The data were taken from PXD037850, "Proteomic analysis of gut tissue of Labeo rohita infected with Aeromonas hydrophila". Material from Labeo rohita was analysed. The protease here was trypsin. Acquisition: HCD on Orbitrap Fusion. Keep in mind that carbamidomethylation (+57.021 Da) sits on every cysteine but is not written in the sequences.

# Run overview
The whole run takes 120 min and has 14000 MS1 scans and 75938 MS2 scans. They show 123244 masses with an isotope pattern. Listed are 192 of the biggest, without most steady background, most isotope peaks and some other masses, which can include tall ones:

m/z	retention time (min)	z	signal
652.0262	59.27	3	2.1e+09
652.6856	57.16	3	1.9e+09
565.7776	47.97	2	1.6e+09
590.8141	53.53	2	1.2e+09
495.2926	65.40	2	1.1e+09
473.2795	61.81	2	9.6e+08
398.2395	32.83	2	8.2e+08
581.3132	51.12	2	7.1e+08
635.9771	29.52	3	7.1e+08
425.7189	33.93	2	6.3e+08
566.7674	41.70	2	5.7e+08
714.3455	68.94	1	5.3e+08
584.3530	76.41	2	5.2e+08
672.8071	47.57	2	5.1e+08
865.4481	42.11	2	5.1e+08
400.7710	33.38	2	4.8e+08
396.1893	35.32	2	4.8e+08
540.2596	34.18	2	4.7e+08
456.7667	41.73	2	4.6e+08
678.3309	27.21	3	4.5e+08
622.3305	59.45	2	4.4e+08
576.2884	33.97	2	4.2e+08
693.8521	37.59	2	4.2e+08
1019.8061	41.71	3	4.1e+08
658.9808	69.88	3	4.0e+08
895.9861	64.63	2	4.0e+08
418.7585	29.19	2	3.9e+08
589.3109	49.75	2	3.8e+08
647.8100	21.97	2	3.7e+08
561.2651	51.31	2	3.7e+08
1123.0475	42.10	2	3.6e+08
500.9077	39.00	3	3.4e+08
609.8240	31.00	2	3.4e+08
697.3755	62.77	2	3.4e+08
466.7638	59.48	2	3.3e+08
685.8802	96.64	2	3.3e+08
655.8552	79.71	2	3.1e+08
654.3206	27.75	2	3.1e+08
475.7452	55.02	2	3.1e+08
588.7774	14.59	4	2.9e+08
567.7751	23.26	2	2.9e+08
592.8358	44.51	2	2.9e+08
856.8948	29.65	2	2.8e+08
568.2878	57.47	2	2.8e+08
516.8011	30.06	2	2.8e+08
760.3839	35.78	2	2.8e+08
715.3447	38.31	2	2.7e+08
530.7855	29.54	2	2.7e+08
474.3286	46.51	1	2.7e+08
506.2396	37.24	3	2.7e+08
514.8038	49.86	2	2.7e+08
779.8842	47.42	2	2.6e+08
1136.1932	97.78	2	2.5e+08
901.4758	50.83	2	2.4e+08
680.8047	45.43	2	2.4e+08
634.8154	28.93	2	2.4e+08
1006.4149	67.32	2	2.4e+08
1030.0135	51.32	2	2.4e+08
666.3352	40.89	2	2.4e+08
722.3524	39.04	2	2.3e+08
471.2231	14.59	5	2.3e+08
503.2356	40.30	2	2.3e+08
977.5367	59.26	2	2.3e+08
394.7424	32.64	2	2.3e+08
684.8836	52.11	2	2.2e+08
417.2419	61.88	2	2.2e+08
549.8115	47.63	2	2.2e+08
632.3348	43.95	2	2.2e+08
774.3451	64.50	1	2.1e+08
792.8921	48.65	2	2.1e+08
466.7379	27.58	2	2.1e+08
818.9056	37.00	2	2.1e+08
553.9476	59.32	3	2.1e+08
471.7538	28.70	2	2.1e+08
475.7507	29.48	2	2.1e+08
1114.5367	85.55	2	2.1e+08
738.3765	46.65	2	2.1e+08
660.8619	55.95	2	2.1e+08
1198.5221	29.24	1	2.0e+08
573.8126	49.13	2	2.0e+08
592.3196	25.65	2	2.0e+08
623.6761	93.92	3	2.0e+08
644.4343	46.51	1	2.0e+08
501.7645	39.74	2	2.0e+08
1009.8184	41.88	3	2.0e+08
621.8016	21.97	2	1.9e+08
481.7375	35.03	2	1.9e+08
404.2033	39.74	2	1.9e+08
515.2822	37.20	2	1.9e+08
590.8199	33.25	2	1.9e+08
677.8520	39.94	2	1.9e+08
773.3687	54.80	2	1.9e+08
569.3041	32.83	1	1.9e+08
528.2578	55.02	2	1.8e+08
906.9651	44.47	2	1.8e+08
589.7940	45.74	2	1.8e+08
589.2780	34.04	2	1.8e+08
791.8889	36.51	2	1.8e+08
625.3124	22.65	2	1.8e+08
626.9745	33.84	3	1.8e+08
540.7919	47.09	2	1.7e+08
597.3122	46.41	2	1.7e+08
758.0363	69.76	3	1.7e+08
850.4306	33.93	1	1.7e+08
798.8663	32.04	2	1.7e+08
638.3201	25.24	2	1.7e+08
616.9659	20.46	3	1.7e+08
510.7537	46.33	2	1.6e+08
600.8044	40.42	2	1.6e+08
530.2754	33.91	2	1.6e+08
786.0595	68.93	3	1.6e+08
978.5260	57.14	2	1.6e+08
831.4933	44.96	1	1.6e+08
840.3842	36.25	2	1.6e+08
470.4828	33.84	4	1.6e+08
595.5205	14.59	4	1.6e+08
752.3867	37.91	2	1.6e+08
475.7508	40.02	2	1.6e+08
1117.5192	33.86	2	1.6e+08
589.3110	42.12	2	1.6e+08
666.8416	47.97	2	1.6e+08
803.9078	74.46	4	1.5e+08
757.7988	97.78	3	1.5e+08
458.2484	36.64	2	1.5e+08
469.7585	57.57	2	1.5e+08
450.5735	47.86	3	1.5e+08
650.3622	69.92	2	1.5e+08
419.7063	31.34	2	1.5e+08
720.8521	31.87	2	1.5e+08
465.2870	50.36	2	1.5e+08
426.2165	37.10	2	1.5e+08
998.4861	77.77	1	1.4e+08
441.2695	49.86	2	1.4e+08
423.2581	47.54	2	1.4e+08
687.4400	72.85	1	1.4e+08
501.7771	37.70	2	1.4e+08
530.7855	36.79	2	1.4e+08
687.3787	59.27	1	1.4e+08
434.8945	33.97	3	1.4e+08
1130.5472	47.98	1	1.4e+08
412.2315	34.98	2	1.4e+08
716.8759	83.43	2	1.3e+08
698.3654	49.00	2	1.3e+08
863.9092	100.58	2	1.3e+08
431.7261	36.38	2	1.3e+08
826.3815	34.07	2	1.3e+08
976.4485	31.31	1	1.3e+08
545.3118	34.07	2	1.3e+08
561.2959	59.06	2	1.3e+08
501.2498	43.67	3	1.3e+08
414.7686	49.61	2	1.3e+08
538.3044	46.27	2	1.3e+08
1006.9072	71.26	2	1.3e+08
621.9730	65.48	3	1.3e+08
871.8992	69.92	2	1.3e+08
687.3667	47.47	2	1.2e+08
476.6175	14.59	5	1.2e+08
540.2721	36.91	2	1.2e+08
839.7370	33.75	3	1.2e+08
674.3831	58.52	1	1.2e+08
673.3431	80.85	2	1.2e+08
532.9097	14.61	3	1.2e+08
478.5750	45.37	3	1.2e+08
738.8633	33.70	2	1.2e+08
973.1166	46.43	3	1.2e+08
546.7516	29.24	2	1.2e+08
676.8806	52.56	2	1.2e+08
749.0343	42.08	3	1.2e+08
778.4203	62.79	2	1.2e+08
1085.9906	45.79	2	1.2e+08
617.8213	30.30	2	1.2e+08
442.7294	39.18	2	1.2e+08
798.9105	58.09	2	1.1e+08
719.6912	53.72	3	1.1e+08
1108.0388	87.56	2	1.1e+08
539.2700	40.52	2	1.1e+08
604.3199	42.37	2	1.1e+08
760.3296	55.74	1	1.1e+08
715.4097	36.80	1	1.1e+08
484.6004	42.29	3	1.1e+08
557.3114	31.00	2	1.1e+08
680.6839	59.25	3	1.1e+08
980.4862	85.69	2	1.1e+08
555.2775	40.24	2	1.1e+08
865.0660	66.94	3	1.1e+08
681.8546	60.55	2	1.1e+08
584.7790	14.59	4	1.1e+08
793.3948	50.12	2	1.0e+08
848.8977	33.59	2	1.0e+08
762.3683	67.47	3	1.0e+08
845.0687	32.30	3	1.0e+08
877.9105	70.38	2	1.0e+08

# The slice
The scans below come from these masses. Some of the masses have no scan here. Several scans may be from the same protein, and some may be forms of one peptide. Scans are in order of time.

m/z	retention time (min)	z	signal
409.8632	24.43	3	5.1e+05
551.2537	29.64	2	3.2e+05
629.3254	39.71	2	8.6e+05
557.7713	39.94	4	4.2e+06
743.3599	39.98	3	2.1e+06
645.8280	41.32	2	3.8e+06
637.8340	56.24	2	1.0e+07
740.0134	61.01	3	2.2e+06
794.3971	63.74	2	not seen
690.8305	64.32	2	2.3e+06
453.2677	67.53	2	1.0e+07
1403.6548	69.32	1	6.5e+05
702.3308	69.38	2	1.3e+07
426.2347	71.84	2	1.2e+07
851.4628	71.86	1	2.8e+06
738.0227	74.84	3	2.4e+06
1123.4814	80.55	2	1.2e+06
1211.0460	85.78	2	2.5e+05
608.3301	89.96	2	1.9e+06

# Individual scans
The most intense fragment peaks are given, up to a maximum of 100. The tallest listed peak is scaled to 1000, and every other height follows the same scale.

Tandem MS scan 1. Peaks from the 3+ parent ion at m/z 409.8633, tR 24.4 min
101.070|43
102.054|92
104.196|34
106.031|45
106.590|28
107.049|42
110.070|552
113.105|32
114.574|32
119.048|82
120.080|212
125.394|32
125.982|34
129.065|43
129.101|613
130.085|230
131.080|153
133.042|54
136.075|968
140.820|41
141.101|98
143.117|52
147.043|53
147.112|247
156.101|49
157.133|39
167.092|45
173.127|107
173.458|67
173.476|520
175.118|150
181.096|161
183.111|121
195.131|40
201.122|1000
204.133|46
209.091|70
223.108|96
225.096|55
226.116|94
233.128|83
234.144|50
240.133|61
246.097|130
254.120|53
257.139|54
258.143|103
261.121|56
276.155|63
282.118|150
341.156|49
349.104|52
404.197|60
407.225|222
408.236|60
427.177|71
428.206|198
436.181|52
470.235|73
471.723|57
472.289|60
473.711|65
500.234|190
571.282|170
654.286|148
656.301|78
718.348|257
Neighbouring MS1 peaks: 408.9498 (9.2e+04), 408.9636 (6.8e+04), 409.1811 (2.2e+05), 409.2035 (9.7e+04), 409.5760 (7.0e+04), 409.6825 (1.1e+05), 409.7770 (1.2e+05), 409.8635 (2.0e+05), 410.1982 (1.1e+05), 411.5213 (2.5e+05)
Peptide matches:
#1 DLGSHFTGHEK [almost certain, 99%]
Ion assignments:
147.112,y1
276.155,y2
470.235,y4
571.282,y5
718.348,y6
428.206,y7++
471.723,y8++
500.234,y9++
129.101,y1-H2O
130.085,y1-NH3
201.122,a2
258.143,a3
282.118,internal GSH
102.054,E immonium
110.070,H immonium
120.080,F immonium

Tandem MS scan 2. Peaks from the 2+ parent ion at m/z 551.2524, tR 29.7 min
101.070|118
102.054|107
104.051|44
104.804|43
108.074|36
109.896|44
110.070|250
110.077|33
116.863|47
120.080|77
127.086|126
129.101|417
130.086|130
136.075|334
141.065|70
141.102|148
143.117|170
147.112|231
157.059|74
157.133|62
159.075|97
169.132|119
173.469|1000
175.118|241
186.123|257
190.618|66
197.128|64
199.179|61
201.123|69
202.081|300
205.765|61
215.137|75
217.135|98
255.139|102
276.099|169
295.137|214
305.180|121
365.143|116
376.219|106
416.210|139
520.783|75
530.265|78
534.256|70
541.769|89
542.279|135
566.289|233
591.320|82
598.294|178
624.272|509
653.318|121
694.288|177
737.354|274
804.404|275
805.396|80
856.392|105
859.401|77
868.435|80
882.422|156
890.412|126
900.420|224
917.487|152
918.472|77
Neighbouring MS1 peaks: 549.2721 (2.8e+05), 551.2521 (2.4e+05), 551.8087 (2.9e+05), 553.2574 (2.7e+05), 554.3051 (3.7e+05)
Peptide matches:
#1 SNYISTCTR [almost certain, 98%]
Ion assignments:
175.118,y1
624.272,y5
737.354,y6
900.420,y7
202.081,b2
365.143,b3
136.075,Y immonium

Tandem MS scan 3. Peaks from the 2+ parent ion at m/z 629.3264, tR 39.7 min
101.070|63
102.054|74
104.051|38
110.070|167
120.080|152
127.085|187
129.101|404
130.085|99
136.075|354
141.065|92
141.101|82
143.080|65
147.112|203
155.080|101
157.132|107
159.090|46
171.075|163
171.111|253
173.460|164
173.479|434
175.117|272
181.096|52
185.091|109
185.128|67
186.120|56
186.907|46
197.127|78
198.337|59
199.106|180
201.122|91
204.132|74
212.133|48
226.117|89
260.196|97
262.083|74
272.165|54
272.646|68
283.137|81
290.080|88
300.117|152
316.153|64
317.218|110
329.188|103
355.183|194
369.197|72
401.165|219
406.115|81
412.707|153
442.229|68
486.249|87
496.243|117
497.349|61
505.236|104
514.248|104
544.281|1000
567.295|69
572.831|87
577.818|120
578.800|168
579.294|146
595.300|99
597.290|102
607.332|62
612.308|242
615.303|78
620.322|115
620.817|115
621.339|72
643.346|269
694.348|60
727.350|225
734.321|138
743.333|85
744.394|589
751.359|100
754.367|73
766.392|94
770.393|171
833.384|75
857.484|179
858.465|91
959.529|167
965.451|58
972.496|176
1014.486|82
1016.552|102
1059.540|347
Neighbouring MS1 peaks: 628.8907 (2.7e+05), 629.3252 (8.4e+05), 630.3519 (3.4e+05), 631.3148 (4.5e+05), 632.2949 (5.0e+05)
Peptide matches:
#1 TPSDLTVPQGSR [almost certain, 99%]
Ion assignments:
175.117,y1
544.281,y5
643.346,y6
744.394,y7
857.484,y8
972.496,y9
1059.540,y10
578.800,y11++
199.106,b2
401.165,b4
514.248,b5
615.303,b6
181.096,b2-H2O
496.243,b5-H2O
597.290,b6-H2O
171.111,a2
620.322,precursor-H2O++
620.817,precursor-NH3++
283.137,internal PQG
300.117,internal PSD
101.070,Q immonium

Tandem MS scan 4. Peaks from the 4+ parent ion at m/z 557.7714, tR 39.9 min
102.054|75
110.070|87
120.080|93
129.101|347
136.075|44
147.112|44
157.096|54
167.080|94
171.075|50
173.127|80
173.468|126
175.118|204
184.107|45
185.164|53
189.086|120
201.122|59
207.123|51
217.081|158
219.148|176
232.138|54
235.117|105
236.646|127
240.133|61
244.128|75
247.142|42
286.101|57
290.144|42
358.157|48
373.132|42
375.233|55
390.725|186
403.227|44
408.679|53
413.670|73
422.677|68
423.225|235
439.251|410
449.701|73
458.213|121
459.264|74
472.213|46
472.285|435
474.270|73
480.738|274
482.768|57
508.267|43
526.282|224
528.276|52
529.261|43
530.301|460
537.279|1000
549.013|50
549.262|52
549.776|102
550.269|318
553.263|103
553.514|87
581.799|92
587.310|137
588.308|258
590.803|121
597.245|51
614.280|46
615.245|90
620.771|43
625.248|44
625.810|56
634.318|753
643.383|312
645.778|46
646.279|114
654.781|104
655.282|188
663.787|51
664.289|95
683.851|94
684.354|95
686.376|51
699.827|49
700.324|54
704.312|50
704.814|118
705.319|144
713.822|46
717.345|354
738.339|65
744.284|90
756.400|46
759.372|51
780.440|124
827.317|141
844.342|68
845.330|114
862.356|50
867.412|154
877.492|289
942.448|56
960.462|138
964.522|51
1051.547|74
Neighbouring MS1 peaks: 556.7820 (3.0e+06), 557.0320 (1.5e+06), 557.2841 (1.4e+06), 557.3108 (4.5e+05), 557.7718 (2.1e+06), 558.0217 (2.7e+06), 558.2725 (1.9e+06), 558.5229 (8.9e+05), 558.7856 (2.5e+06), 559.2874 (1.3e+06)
Peptide matches:
#1 QMEKDETVSESSPHIANIGR [almost certain, 99%]
Ion assignments:
175.118,y1
232.138,y2
459.264,y4
530.301,y5
643.383,y6
780.440,y7
390.725,y7++
877.492,y8
439.251,y8++
964.522,y9
482.768,y9++
1051.547,y10
526.282,y10++
590.803,y11++
634.318,y12++
683.851,y13++
862.356,b7
581.799,y11-H2O++
625.810,y12-NH3++
615.245,b5-NH3
744.284,b6-NH3
844.342,b7-H2O
845.330,b7-NH3
422.677,b7-H2O++
472.213,b8-H2O++
553.263,precursor-H2O++++
553.514,precursor-NH3++++
102.054,E immonium
110.070,H immonium
684.354,y13++ M+1
Likely also present: LVNSHSM(ox)HETSSVLVDPVTR, 4+, precursor 556.78. Ions: y3 375.233, y4 472.285, y5 587.310, y6 686.376

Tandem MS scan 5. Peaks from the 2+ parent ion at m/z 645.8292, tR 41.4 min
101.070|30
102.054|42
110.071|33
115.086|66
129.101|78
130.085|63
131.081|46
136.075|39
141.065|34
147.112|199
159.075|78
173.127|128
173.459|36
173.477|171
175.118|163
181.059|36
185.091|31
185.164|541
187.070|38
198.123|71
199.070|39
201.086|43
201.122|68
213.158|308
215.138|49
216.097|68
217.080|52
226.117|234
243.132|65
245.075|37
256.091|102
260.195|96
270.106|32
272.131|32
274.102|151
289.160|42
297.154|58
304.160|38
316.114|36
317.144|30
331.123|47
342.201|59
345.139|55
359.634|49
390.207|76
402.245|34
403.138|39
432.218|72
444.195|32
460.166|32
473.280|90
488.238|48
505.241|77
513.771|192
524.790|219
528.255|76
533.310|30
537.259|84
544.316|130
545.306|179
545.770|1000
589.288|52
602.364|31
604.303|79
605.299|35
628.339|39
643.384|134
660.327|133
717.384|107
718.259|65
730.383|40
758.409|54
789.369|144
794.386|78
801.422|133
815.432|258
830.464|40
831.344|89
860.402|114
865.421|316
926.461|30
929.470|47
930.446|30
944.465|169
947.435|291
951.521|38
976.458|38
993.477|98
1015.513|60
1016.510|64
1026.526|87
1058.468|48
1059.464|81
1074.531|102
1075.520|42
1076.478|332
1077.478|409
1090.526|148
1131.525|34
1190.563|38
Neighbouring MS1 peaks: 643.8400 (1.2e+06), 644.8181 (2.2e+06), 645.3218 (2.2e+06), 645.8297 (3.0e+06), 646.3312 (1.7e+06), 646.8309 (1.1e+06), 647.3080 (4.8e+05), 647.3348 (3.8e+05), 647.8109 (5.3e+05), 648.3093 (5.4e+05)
Peptide matches:
#1 LSPQAM(ox)NCIIK [almost certain, 99%]
Ion assignments:
147.112,y1
260.195,y2
533.310,y4
794.386,y6
865.421,y7
993.477,y8
1090.526,y9
545.770,y9++
589.288,y10++
201.122,b2
129.101,y1-H2O
130.085,y1-NH3
730.383,y6-CH4SO
801.422,y7-CH4SO
976.458,y8-NH3
1026.526,y9-CH4SO
513.771,y9-CH4SO++
537.259,y9-NH3++
173.127,a2
297.154,internal PQA
718.259,internal PQAM(ox)NC
101.070,Q immonium
Likely also present: ASDAEGDVAALNR, 2+, precursor 644.81. Ions: b2 159.075, y1 175.118, b3 274.102, y2 289.160, b4 345.139, y3 402.245, y4 473.280, y5 544.316, y6 643.384, y7 758.409, y8 815.432, y10 1015.513

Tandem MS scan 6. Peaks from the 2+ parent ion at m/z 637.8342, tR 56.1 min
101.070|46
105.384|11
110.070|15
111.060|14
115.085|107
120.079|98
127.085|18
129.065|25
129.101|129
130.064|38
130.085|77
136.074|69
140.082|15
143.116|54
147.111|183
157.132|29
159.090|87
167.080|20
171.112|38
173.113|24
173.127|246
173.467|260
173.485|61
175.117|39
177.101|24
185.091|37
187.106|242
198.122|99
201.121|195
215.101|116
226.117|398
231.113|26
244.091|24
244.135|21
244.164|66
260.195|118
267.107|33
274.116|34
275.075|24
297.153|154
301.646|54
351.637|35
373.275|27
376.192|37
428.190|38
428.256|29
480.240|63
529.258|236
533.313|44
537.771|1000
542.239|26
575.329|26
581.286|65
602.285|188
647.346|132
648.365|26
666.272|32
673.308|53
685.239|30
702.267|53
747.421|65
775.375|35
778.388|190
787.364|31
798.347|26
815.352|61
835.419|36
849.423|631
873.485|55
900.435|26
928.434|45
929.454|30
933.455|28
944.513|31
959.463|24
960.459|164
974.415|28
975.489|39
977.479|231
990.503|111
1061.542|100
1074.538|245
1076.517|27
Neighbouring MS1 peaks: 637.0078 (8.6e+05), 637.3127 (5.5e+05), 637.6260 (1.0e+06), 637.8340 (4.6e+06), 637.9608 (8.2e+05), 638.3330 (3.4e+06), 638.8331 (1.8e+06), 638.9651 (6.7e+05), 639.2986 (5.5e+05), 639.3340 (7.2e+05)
Against scan 5, the neutral mass is about 15.99 Da lighter. The peaks in common include that scan's b2, y1, y2 and y4. Shifted by that mass, divided by the ion's charge: that scan's y6 to 778.388, y7 to 849.423, y8 to 977.479, y9 to 1074.538, y9++ to 537.771.
Peptide matches:
#1 LSPQAMNCIIK [almost certain, 99%]
Ion assignments:
147.111,y1
260.195,y2
373.275,y3
533.313,y4
647.346,y5
778.388,y6
849.423,y7
977.479,y8
1074.538,y9
537.771,y9++
581.286,y10++
201.121,b2
129.101,y1-H2O
130.085,y1-NH3
960.459,y8-NH3
529.258,y9-NH3++
480.240,b5-NH3
173.127,a2
167.080,internal SP-H2O
185.091,internal SP
198.122,internal PQ-CO
226.117,internal PQ
297.153,internal PQA
428.190,internal PQAM
702.267,internal PQAMNC
101.070,Q immonium

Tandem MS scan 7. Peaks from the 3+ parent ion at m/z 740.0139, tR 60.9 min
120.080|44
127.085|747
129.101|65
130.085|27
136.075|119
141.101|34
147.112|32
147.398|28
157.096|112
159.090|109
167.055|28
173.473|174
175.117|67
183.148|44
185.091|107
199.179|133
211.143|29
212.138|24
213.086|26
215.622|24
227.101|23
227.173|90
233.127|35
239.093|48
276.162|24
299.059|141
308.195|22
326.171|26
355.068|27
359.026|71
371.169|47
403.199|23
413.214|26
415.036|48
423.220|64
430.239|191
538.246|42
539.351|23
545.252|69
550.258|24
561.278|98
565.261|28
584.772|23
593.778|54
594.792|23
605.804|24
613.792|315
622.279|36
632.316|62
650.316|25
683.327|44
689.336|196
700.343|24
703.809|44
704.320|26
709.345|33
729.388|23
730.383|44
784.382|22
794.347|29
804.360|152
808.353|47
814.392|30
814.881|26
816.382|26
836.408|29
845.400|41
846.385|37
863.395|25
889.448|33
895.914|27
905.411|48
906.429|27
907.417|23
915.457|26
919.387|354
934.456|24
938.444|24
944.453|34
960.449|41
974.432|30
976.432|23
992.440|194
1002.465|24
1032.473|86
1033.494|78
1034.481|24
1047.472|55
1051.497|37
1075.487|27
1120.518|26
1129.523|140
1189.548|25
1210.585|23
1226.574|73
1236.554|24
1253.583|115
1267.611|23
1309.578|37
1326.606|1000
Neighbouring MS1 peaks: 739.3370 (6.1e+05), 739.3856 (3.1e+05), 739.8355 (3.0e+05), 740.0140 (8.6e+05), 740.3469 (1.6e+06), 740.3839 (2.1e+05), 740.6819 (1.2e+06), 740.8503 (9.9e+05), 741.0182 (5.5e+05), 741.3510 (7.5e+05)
Peptide matches:
#1 SPWSNKYEPPIDDGAMPSAR [almost certain, 99%]
Ion assignments:
175.117,y1
430.239,y4
215.622,y4++
561.278,y5
632.316,y6
689.336,y7
804.360,y8
919.387,y9
1032.473,y10
1129.523,y11
565.261,y11++
1226.574,y12
613.792,y12++
185.091,b2
371.169,b3
700.343,b6
863.395,b7
992.440,b8
545.252,b9++
593.778,b10++
650.316,b11++
413.214,y4-NH3
814.881,y15-H2O++
974.432,b8-H2O
584.772,b10-H2O++
157.096,a2
308.195,internal PPI
326.171,internal PID
423.220,internal PPID
538.246,internal PPIDD
136.075,Y immonium
159.090,W immonium

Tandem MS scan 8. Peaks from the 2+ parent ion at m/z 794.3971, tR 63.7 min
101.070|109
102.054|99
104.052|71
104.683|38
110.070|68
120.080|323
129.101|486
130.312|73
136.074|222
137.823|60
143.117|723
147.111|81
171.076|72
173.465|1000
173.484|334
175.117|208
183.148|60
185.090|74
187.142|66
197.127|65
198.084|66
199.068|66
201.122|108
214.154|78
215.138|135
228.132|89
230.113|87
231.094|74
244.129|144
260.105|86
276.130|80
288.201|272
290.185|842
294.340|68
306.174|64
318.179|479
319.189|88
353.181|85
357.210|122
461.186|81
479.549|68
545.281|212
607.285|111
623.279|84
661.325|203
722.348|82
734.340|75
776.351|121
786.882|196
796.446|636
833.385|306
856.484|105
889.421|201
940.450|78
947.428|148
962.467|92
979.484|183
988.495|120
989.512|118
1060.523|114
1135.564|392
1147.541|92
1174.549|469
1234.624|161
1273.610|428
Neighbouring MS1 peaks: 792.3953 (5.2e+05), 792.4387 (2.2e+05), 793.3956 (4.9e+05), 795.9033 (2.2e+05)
Peptide matches: no peptide assigned

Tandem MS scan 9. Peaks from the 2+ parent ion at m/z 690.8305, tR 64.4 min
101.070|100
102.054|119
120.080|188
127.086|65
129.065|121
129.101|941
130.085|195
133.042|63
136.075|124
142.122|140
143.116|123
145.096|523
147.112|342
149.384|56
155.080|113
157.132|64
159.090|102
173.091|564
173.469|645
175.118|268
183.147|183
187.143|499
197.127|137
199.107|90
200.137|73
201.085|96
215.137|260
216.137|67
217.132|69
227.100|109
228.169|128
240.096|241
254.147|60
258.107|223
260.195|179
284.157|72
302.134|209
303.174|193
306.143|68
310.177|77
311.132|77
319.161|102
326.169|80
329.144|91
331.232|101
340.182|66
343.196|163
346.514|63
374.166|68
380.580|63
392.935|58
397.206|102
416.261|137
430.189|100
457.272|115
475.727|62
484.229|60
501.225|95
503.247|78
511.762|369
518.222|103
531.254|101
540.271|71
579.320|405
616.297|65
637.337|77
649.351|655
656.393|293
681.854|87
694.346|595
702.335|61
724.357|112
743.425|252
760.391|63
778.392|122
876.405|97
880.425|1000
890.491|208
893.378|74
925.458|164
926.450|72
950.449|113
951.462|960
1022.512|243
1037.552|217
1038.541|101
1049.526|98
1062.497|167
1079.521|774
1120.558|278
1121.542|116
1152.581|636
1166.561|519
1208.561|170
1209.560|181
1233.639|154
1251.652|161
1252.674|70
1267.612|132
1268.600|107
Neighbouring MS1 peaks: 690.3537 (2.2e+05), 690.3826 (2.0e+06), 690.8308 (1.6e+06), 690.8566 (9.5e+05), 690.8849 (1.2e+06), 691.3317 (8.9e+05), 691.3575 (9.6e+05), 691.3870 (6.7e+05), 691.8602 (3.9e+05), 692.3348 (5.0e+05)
Peptide matches:
#1 TAEQAWDYLQR [almost certain, 99%]
Ion assignments:
175.118,y1
303.174,y2
416.261,y3
579.320,y4
694.346,y5
880.425,y6
951.462,y7
1079.521,y8
1208.561,y9
173.091,b2
302.134,b3
430.189,b4
501.225,b5
1062.497,y8-NH3
531.254,y8-H2O++
155.080,b2-H2O
145.096,a2
311.132,internal AEQ-H2O
329.144,internal AEQ
101.070,Q immonium
102.054,E immonium
136.075,Y immonium
159.090,W immonium
1209.560,y9 M+1
Likely also present: KVDFFSPEVAIK, 2+, precursor 690.38. Ions: y1 147.112, b2 228.169, y2 260.195, y3 331.232, b3 343.196, y6 656.393, b6 724.357, y7 743.425, y8 890.491, b8 950.449, y9 1037.552, b9 1049.526, b10 1120.558, y10 1152.581, b11 1233.639, y11 1251.652

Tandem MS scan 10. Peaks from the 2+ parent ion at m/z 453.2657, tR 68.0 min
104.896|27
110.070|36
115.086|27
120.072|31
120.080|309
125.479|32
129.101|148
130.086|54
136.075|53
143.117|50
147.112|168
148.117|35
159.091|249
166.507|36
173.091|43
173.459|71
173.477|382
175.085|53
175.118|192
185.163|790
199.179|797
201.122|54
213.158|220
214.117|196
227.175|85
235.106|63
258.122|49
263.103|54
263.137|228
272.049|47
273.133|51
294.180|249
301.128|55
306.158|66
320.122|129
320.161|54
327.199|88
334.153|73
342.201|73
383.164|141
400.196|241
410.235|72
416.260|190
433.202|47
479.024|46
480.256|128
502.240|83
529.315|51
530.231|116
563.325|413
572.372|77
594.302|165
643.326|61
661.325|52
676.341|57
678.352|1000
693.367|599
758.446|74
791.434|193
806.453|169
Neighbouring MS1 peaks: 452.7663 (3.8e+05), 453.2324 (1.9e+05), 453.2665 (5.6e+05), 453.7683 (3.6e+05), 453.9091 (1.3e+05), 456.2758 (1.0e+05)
Peptide matches:
#1 VIVNWFK [almost certain, 99%]
Ion assignments:
147.112,y1
294.180,y2
480.256,y3
594.302,y4
693.367,y5
806.453,y6
213.158,b2
129.101,y1-H2O
130.086,y1-NH3
676.341,y5-NH3
185.163,a2
327.199,internal IVN
400.196,internal VNW
120.080,F immonium
159.091,W immonium
Likely also present: LIDFGLAR, 2+, precursor 452.77. Ions: y1 175.118, b2 227.175, b3 342.201, y4 416.260, y5 563.325, y6 678.352, y7 791.434

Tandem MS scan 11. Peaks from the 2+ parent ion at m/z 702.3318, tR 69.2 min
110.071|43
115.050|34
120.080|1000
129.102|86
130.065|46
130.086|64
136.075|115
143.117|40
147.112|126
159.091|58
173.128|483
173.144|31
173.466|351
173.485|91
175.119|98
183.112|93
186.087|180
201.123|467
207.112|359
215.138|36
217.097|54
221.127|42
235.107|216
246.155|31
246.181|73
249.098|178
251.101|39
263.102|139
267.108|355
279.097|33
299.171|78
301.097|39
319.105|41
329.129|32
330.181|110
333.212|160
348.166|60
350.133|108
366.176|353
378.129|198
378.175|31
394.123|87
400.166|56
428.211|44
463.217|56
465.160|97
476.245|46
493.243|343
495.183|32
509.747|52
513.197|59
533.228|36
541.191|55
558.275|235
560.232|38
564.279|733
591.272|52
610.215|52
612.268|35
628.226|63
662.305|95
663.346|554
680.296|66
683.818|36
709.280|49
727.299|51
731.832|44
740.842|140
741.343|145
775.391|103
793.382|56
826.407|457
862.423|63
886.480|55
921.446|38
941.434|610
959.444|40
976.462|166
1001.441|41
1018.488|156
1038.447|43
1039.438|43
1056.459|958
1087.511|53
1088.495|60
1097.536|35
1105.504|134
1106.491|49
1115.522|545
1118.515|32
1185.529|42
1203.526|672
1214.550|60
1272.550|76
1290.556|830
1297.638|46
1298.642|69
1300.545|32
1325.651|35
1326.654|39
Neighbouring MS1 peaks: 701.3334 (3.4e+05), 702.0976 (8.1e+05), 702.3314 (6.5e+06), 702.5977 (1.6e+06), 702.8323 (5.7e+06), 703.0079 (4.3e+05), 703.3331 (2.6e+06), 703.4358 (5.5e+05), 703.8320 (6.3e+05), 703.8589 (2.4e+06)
Peptide matches:
#1 ISFDDYVACSVK [almost certain, 99%]
Ion assignments:
147.112,y1
246.181,y2
333.212,y3
493.243,y4
564.279,y5
663.346,y6
826.407,y7
941.434,y8
1056.459,y9
1203.526,y10
1290.556,y11
201.123,b2
463.217,b4
129.102,y1-H2O
130.086,y1-NH3
1038.447,y9-H2O
1039.438,y9-NH3
1185.529,y10-H2O
1272.550,y11-H2O
183.112,b2-H2O
330.181,b3-H2O
560.232,b5-H2O
173.128,a2
207.112,internal SF-CO
217.097,internal SF-H2O
235.107,internal SF
251.101,internal DY-CO
263.102,internal FD
279.097,internal DY
301.097,internal ACS-H2O
319.105,internal ACS
350.133,internal SFD
378.129,internal FDD
394.123,internal DDY
465.160,internal SFDD
541.191,internal FDDY
120.080,F immonium
136.075,Y immonium
Likely also present: EHVPEDFRPTTGNPLPPQIFNEDR, 4+, precursor 702.10. Ions: y1 175.119, b2 267.108, b3 366.176, y4 533.228, y5 680.296, y6 793.382, y8 1018.488

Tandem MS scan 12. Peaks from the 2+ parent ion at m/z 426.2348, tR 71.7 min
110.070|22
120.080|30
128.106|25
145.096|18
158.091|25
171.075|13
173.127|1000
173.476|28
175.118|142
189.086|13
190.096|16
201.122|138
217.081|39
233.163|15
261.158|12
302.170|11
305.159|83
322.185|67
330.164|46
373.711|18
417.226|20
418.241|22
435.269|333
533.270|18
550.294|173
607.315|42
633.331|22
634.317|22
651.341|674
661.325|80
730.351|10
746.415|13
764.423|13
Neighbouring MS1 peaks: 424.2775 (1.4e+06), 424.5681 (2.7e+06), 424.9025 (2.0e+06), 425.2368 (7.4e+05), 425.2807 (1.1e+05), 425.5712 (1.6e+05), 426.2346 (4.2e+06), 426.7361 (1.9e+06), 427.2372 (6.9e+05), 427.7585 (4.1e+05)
Peptide matches:
#1 SLTDLFR [almost certain, 99%]
Ion assignments:
175.118,y1
322.185,y2
435.269,y3
550.294,y4
651.341,y5
764.423,y6
201.122,b2
302.170,b3
158.091,y1-NH3
305.159,y2-NH3
418.241,y3-NH3
533.270,y4-NH3
633.331,y5-H2O
634.317,y5-NH3
746.415,y6-H2O
373.711,y6-H2O++
173.127,a2
417.226,precursor-H2O++
189.086,internal TD-CO
217.081,internal TD
233.163,internal LF-CO
261.158,internal LF
330.164,internal LTD
120.080,F immonium

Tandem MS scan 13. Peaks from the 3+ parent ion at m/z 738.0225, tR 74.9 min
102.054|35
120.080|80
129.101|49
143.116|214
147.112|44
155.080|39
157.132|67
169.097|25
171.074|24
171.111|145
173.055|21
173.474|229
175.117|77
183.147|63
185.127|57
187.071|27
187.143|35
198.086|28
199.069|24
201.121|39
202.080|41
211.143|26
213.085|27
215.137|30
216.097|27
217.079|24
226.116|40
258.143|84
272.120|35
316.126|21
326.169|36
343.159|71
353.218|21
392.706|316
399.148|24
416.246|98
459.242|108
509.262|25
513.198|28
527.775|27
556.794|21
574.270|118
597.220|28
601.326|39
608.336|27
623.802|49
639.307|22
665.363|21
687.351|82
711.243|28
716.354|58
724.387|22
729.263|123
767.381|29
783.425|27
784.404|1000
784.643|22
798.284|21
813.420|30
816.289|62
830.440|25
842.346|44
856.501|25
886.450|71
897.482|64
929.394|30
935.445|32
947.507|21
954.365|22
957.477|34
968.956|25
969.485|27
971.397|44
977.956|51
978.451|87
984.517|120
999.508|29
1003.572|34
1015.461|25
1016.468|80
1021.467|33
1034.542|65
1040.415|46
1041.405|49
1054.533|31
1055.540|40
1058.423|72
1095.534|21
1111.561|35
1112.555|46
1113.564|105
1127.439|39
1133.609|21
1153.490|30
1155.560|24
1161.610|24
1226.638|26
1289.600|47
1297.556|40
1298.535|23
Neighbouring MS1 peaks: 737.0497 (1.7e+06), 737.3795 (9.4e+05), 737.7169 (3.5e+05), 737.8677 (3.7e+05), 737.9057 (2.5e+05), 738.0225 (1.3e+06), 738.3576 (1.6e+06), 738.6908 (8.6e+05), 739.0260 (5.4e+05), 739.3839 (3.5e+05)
Peptide matches:
#1 GLSPDGENTDIESIPLDFHR [almost certain, 99%]
Ion assignments:
175.117,y1
459.242,y3
574.270,y4
687.351,y5
784.404,y6
392.706,y6++
897.482,y7
984.517,y8
1113.564,y9
1226.638,y10
977.956,y17++
1021.467,y18++
171.111,b2
258.143,b3
767.381,y6-NH3
968.956,y17-H2O++
1298.535,b13-NH3
143.116,a2
173.055,internal DG
183.147,internal IP-CO
187.071,internal GE
198.086,internal NT-H2O
199.069,internal TD-H2O
201.121,internal LS
211.143,internal IP
213.085,internal PD
216.097,internal NT
217.079,internal TD
326.169,internal PLD
399.148,internal PDGE
102.054,E immonium
120.080,F immonium
978.451,y17++ M+1

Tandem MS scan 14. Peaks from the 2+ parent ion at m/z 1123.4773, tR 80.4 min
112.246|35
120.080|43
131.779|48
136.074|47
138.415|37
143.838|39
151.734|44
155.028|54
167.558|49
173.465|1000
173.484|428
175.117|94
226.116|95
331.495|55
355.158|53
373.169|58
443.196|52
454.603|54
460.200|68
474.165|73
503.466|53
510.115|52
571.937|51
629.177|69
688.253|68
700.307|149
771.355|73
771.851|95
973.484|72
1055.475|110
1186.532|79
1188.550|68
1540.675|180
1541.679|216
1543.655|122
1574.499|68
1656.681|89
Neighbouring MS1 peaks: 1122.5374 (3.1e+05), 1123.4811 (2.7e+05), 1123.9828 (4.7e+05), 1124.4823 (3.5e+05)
Peptide matches:
#1 DMSGTVDPQEMGQAVSSMGYR [highly likely, 90%]
Ion assignments:
175.117,y1
700.307,y6
1055.475,y10
1186.532,y11
1540.675,y14
474.165,b5-H2O
688.253,b7-H2O
136.074,Y immonium
1541.679,y14 M+1

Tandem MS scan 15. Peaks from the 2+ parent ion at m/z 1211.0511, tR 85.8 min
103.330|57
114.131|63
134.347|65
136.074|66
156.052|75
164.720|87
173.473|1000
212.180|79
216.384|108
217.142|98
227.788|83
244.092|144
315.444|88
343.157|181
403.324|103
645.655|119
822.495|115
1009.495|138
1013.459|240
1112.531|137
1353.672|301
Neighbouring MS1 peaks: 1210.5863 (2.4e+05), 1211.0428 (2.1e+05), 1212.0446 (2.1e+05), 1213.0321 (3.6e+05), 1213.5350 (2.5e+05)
Peptide matches: none found

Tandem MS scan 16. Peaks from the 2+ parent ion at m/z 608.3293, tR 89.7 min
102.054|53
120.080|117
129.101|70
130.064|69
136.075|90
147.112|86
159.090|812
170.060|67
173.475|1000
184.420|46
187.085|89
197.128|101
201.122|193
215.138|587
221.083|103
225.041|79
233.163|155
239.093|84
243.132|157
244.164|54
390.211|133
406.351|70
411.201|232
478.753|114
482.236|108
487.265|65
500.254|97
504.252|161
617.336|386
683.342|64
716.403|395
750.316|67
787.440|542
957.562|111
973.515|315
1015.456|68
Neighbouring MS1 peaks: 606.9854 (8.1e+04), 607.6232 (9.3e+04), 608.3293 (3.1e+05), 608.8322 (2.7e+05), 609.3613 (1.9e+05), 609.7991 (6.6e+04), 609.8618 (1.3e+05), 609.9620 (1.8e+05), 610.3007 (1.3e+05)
Peptide matches:
#1 ELWAVLNGWK [almost certain, 99%]
Ion assignments:
147.112,y1
390.211,y3
504.252,y4
617.336,y5
716.403,y6
787.440,y7
973.515,y8
487.265,y8++
243.132,b2
129.101,y1-H2O
478.753,y8-NH3++
411.201,b3-H2O
482.236,b4-H2O
102.054,a1
215.138,a2
159.090,W immonium

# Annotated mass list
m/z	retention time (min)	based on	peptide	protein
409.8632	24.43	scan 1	DLGSHFTGHEK	Heparin cofactor 2 (A0ABQ8MH39)
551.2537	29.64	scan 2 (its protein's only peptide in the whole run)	SNYISTCTR	GDNF family receptor alpha-2-like protein (A0A498LGE4) (rests on one peptide)
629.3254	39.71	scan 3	TPSDLTVPQGSR	Myosin light chain kinase, smooth muscle (A0ABQ8MUL7)
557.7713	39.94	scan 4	QMEKDETVSESSPHIANIGR	F-actin-capping protein subunit beta (A0A498MUC6)
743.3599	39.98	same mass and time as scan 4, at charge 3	QMEKDETVSESSPHIANIGR	F-actin-capping protein subunit beta (A0A498MUC6)
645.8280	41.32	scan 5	LSPQAM(ox)NCIIK	Sorcin (A0A498LG84)
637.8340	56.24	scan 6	LSPQAMNCIIK	Sorcin (A0A498LG84)
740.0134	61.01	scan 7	SPWSNKYEPPIDDGAMPSAR	F-actin-capping protein subunit beta (A0A498MUC6)
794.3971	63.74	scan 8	unknown	-
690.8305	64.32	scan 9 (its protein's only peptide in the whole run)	TAEQAWDYLQR	Tetraspanin (A0A498P535) (rests on one peptide)
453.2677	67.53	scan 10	VIVNWFK	Heparin cofactor 2 (A0ABQ8MH39)
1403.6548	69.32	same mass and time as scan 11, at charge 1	ISFDDYVACSVK	Sorcin (A0A498LG84)
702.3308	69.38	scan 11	ISFDDYVACSVK	Sorcin (A0A498LG84)
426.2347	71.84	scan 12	SLTDLFR	Sorcin (A0A498LG84)
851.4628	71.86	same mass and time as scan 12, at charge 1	SLTDLFR	Sorcin (A0A498LG84)
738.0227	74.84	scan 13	GLSPDGENTDIESIPLDFHR	Heparin cofactor 2 (A0ABQ8MH39)
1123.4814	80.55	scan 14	DMSGTVDPQEMGQAVSSMGYR	Sorcin (A0A498LG84)
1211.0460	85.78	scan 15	unknown	-
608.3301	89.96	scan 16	ELWAVLNGWK	Sorcin (A0A498LG84)

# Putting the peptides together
- Scans 1, 10 and 13: 3 peptides of Heparin cofactor 2 (H4Q32_007683, A0ABQ8MH39). These scans cover residues 22-32, 39-58 and 441-447 of its 508 residues.
- Scans 4 and 7: 2 peptides of F-actin-capping protein subunit beta (ROHU_006383, A0A498MUC6). These scans cover residues 39-58 and 162-181 of its 239 residues.
- Scans 5, 6, 11, 12, 14 and 16: 5 peptides of Sorcin (ROHU_006533, A0A498LG84). These scans cover residues 8-17, 26-57, 65-76 and 79-85 of its 109 residues.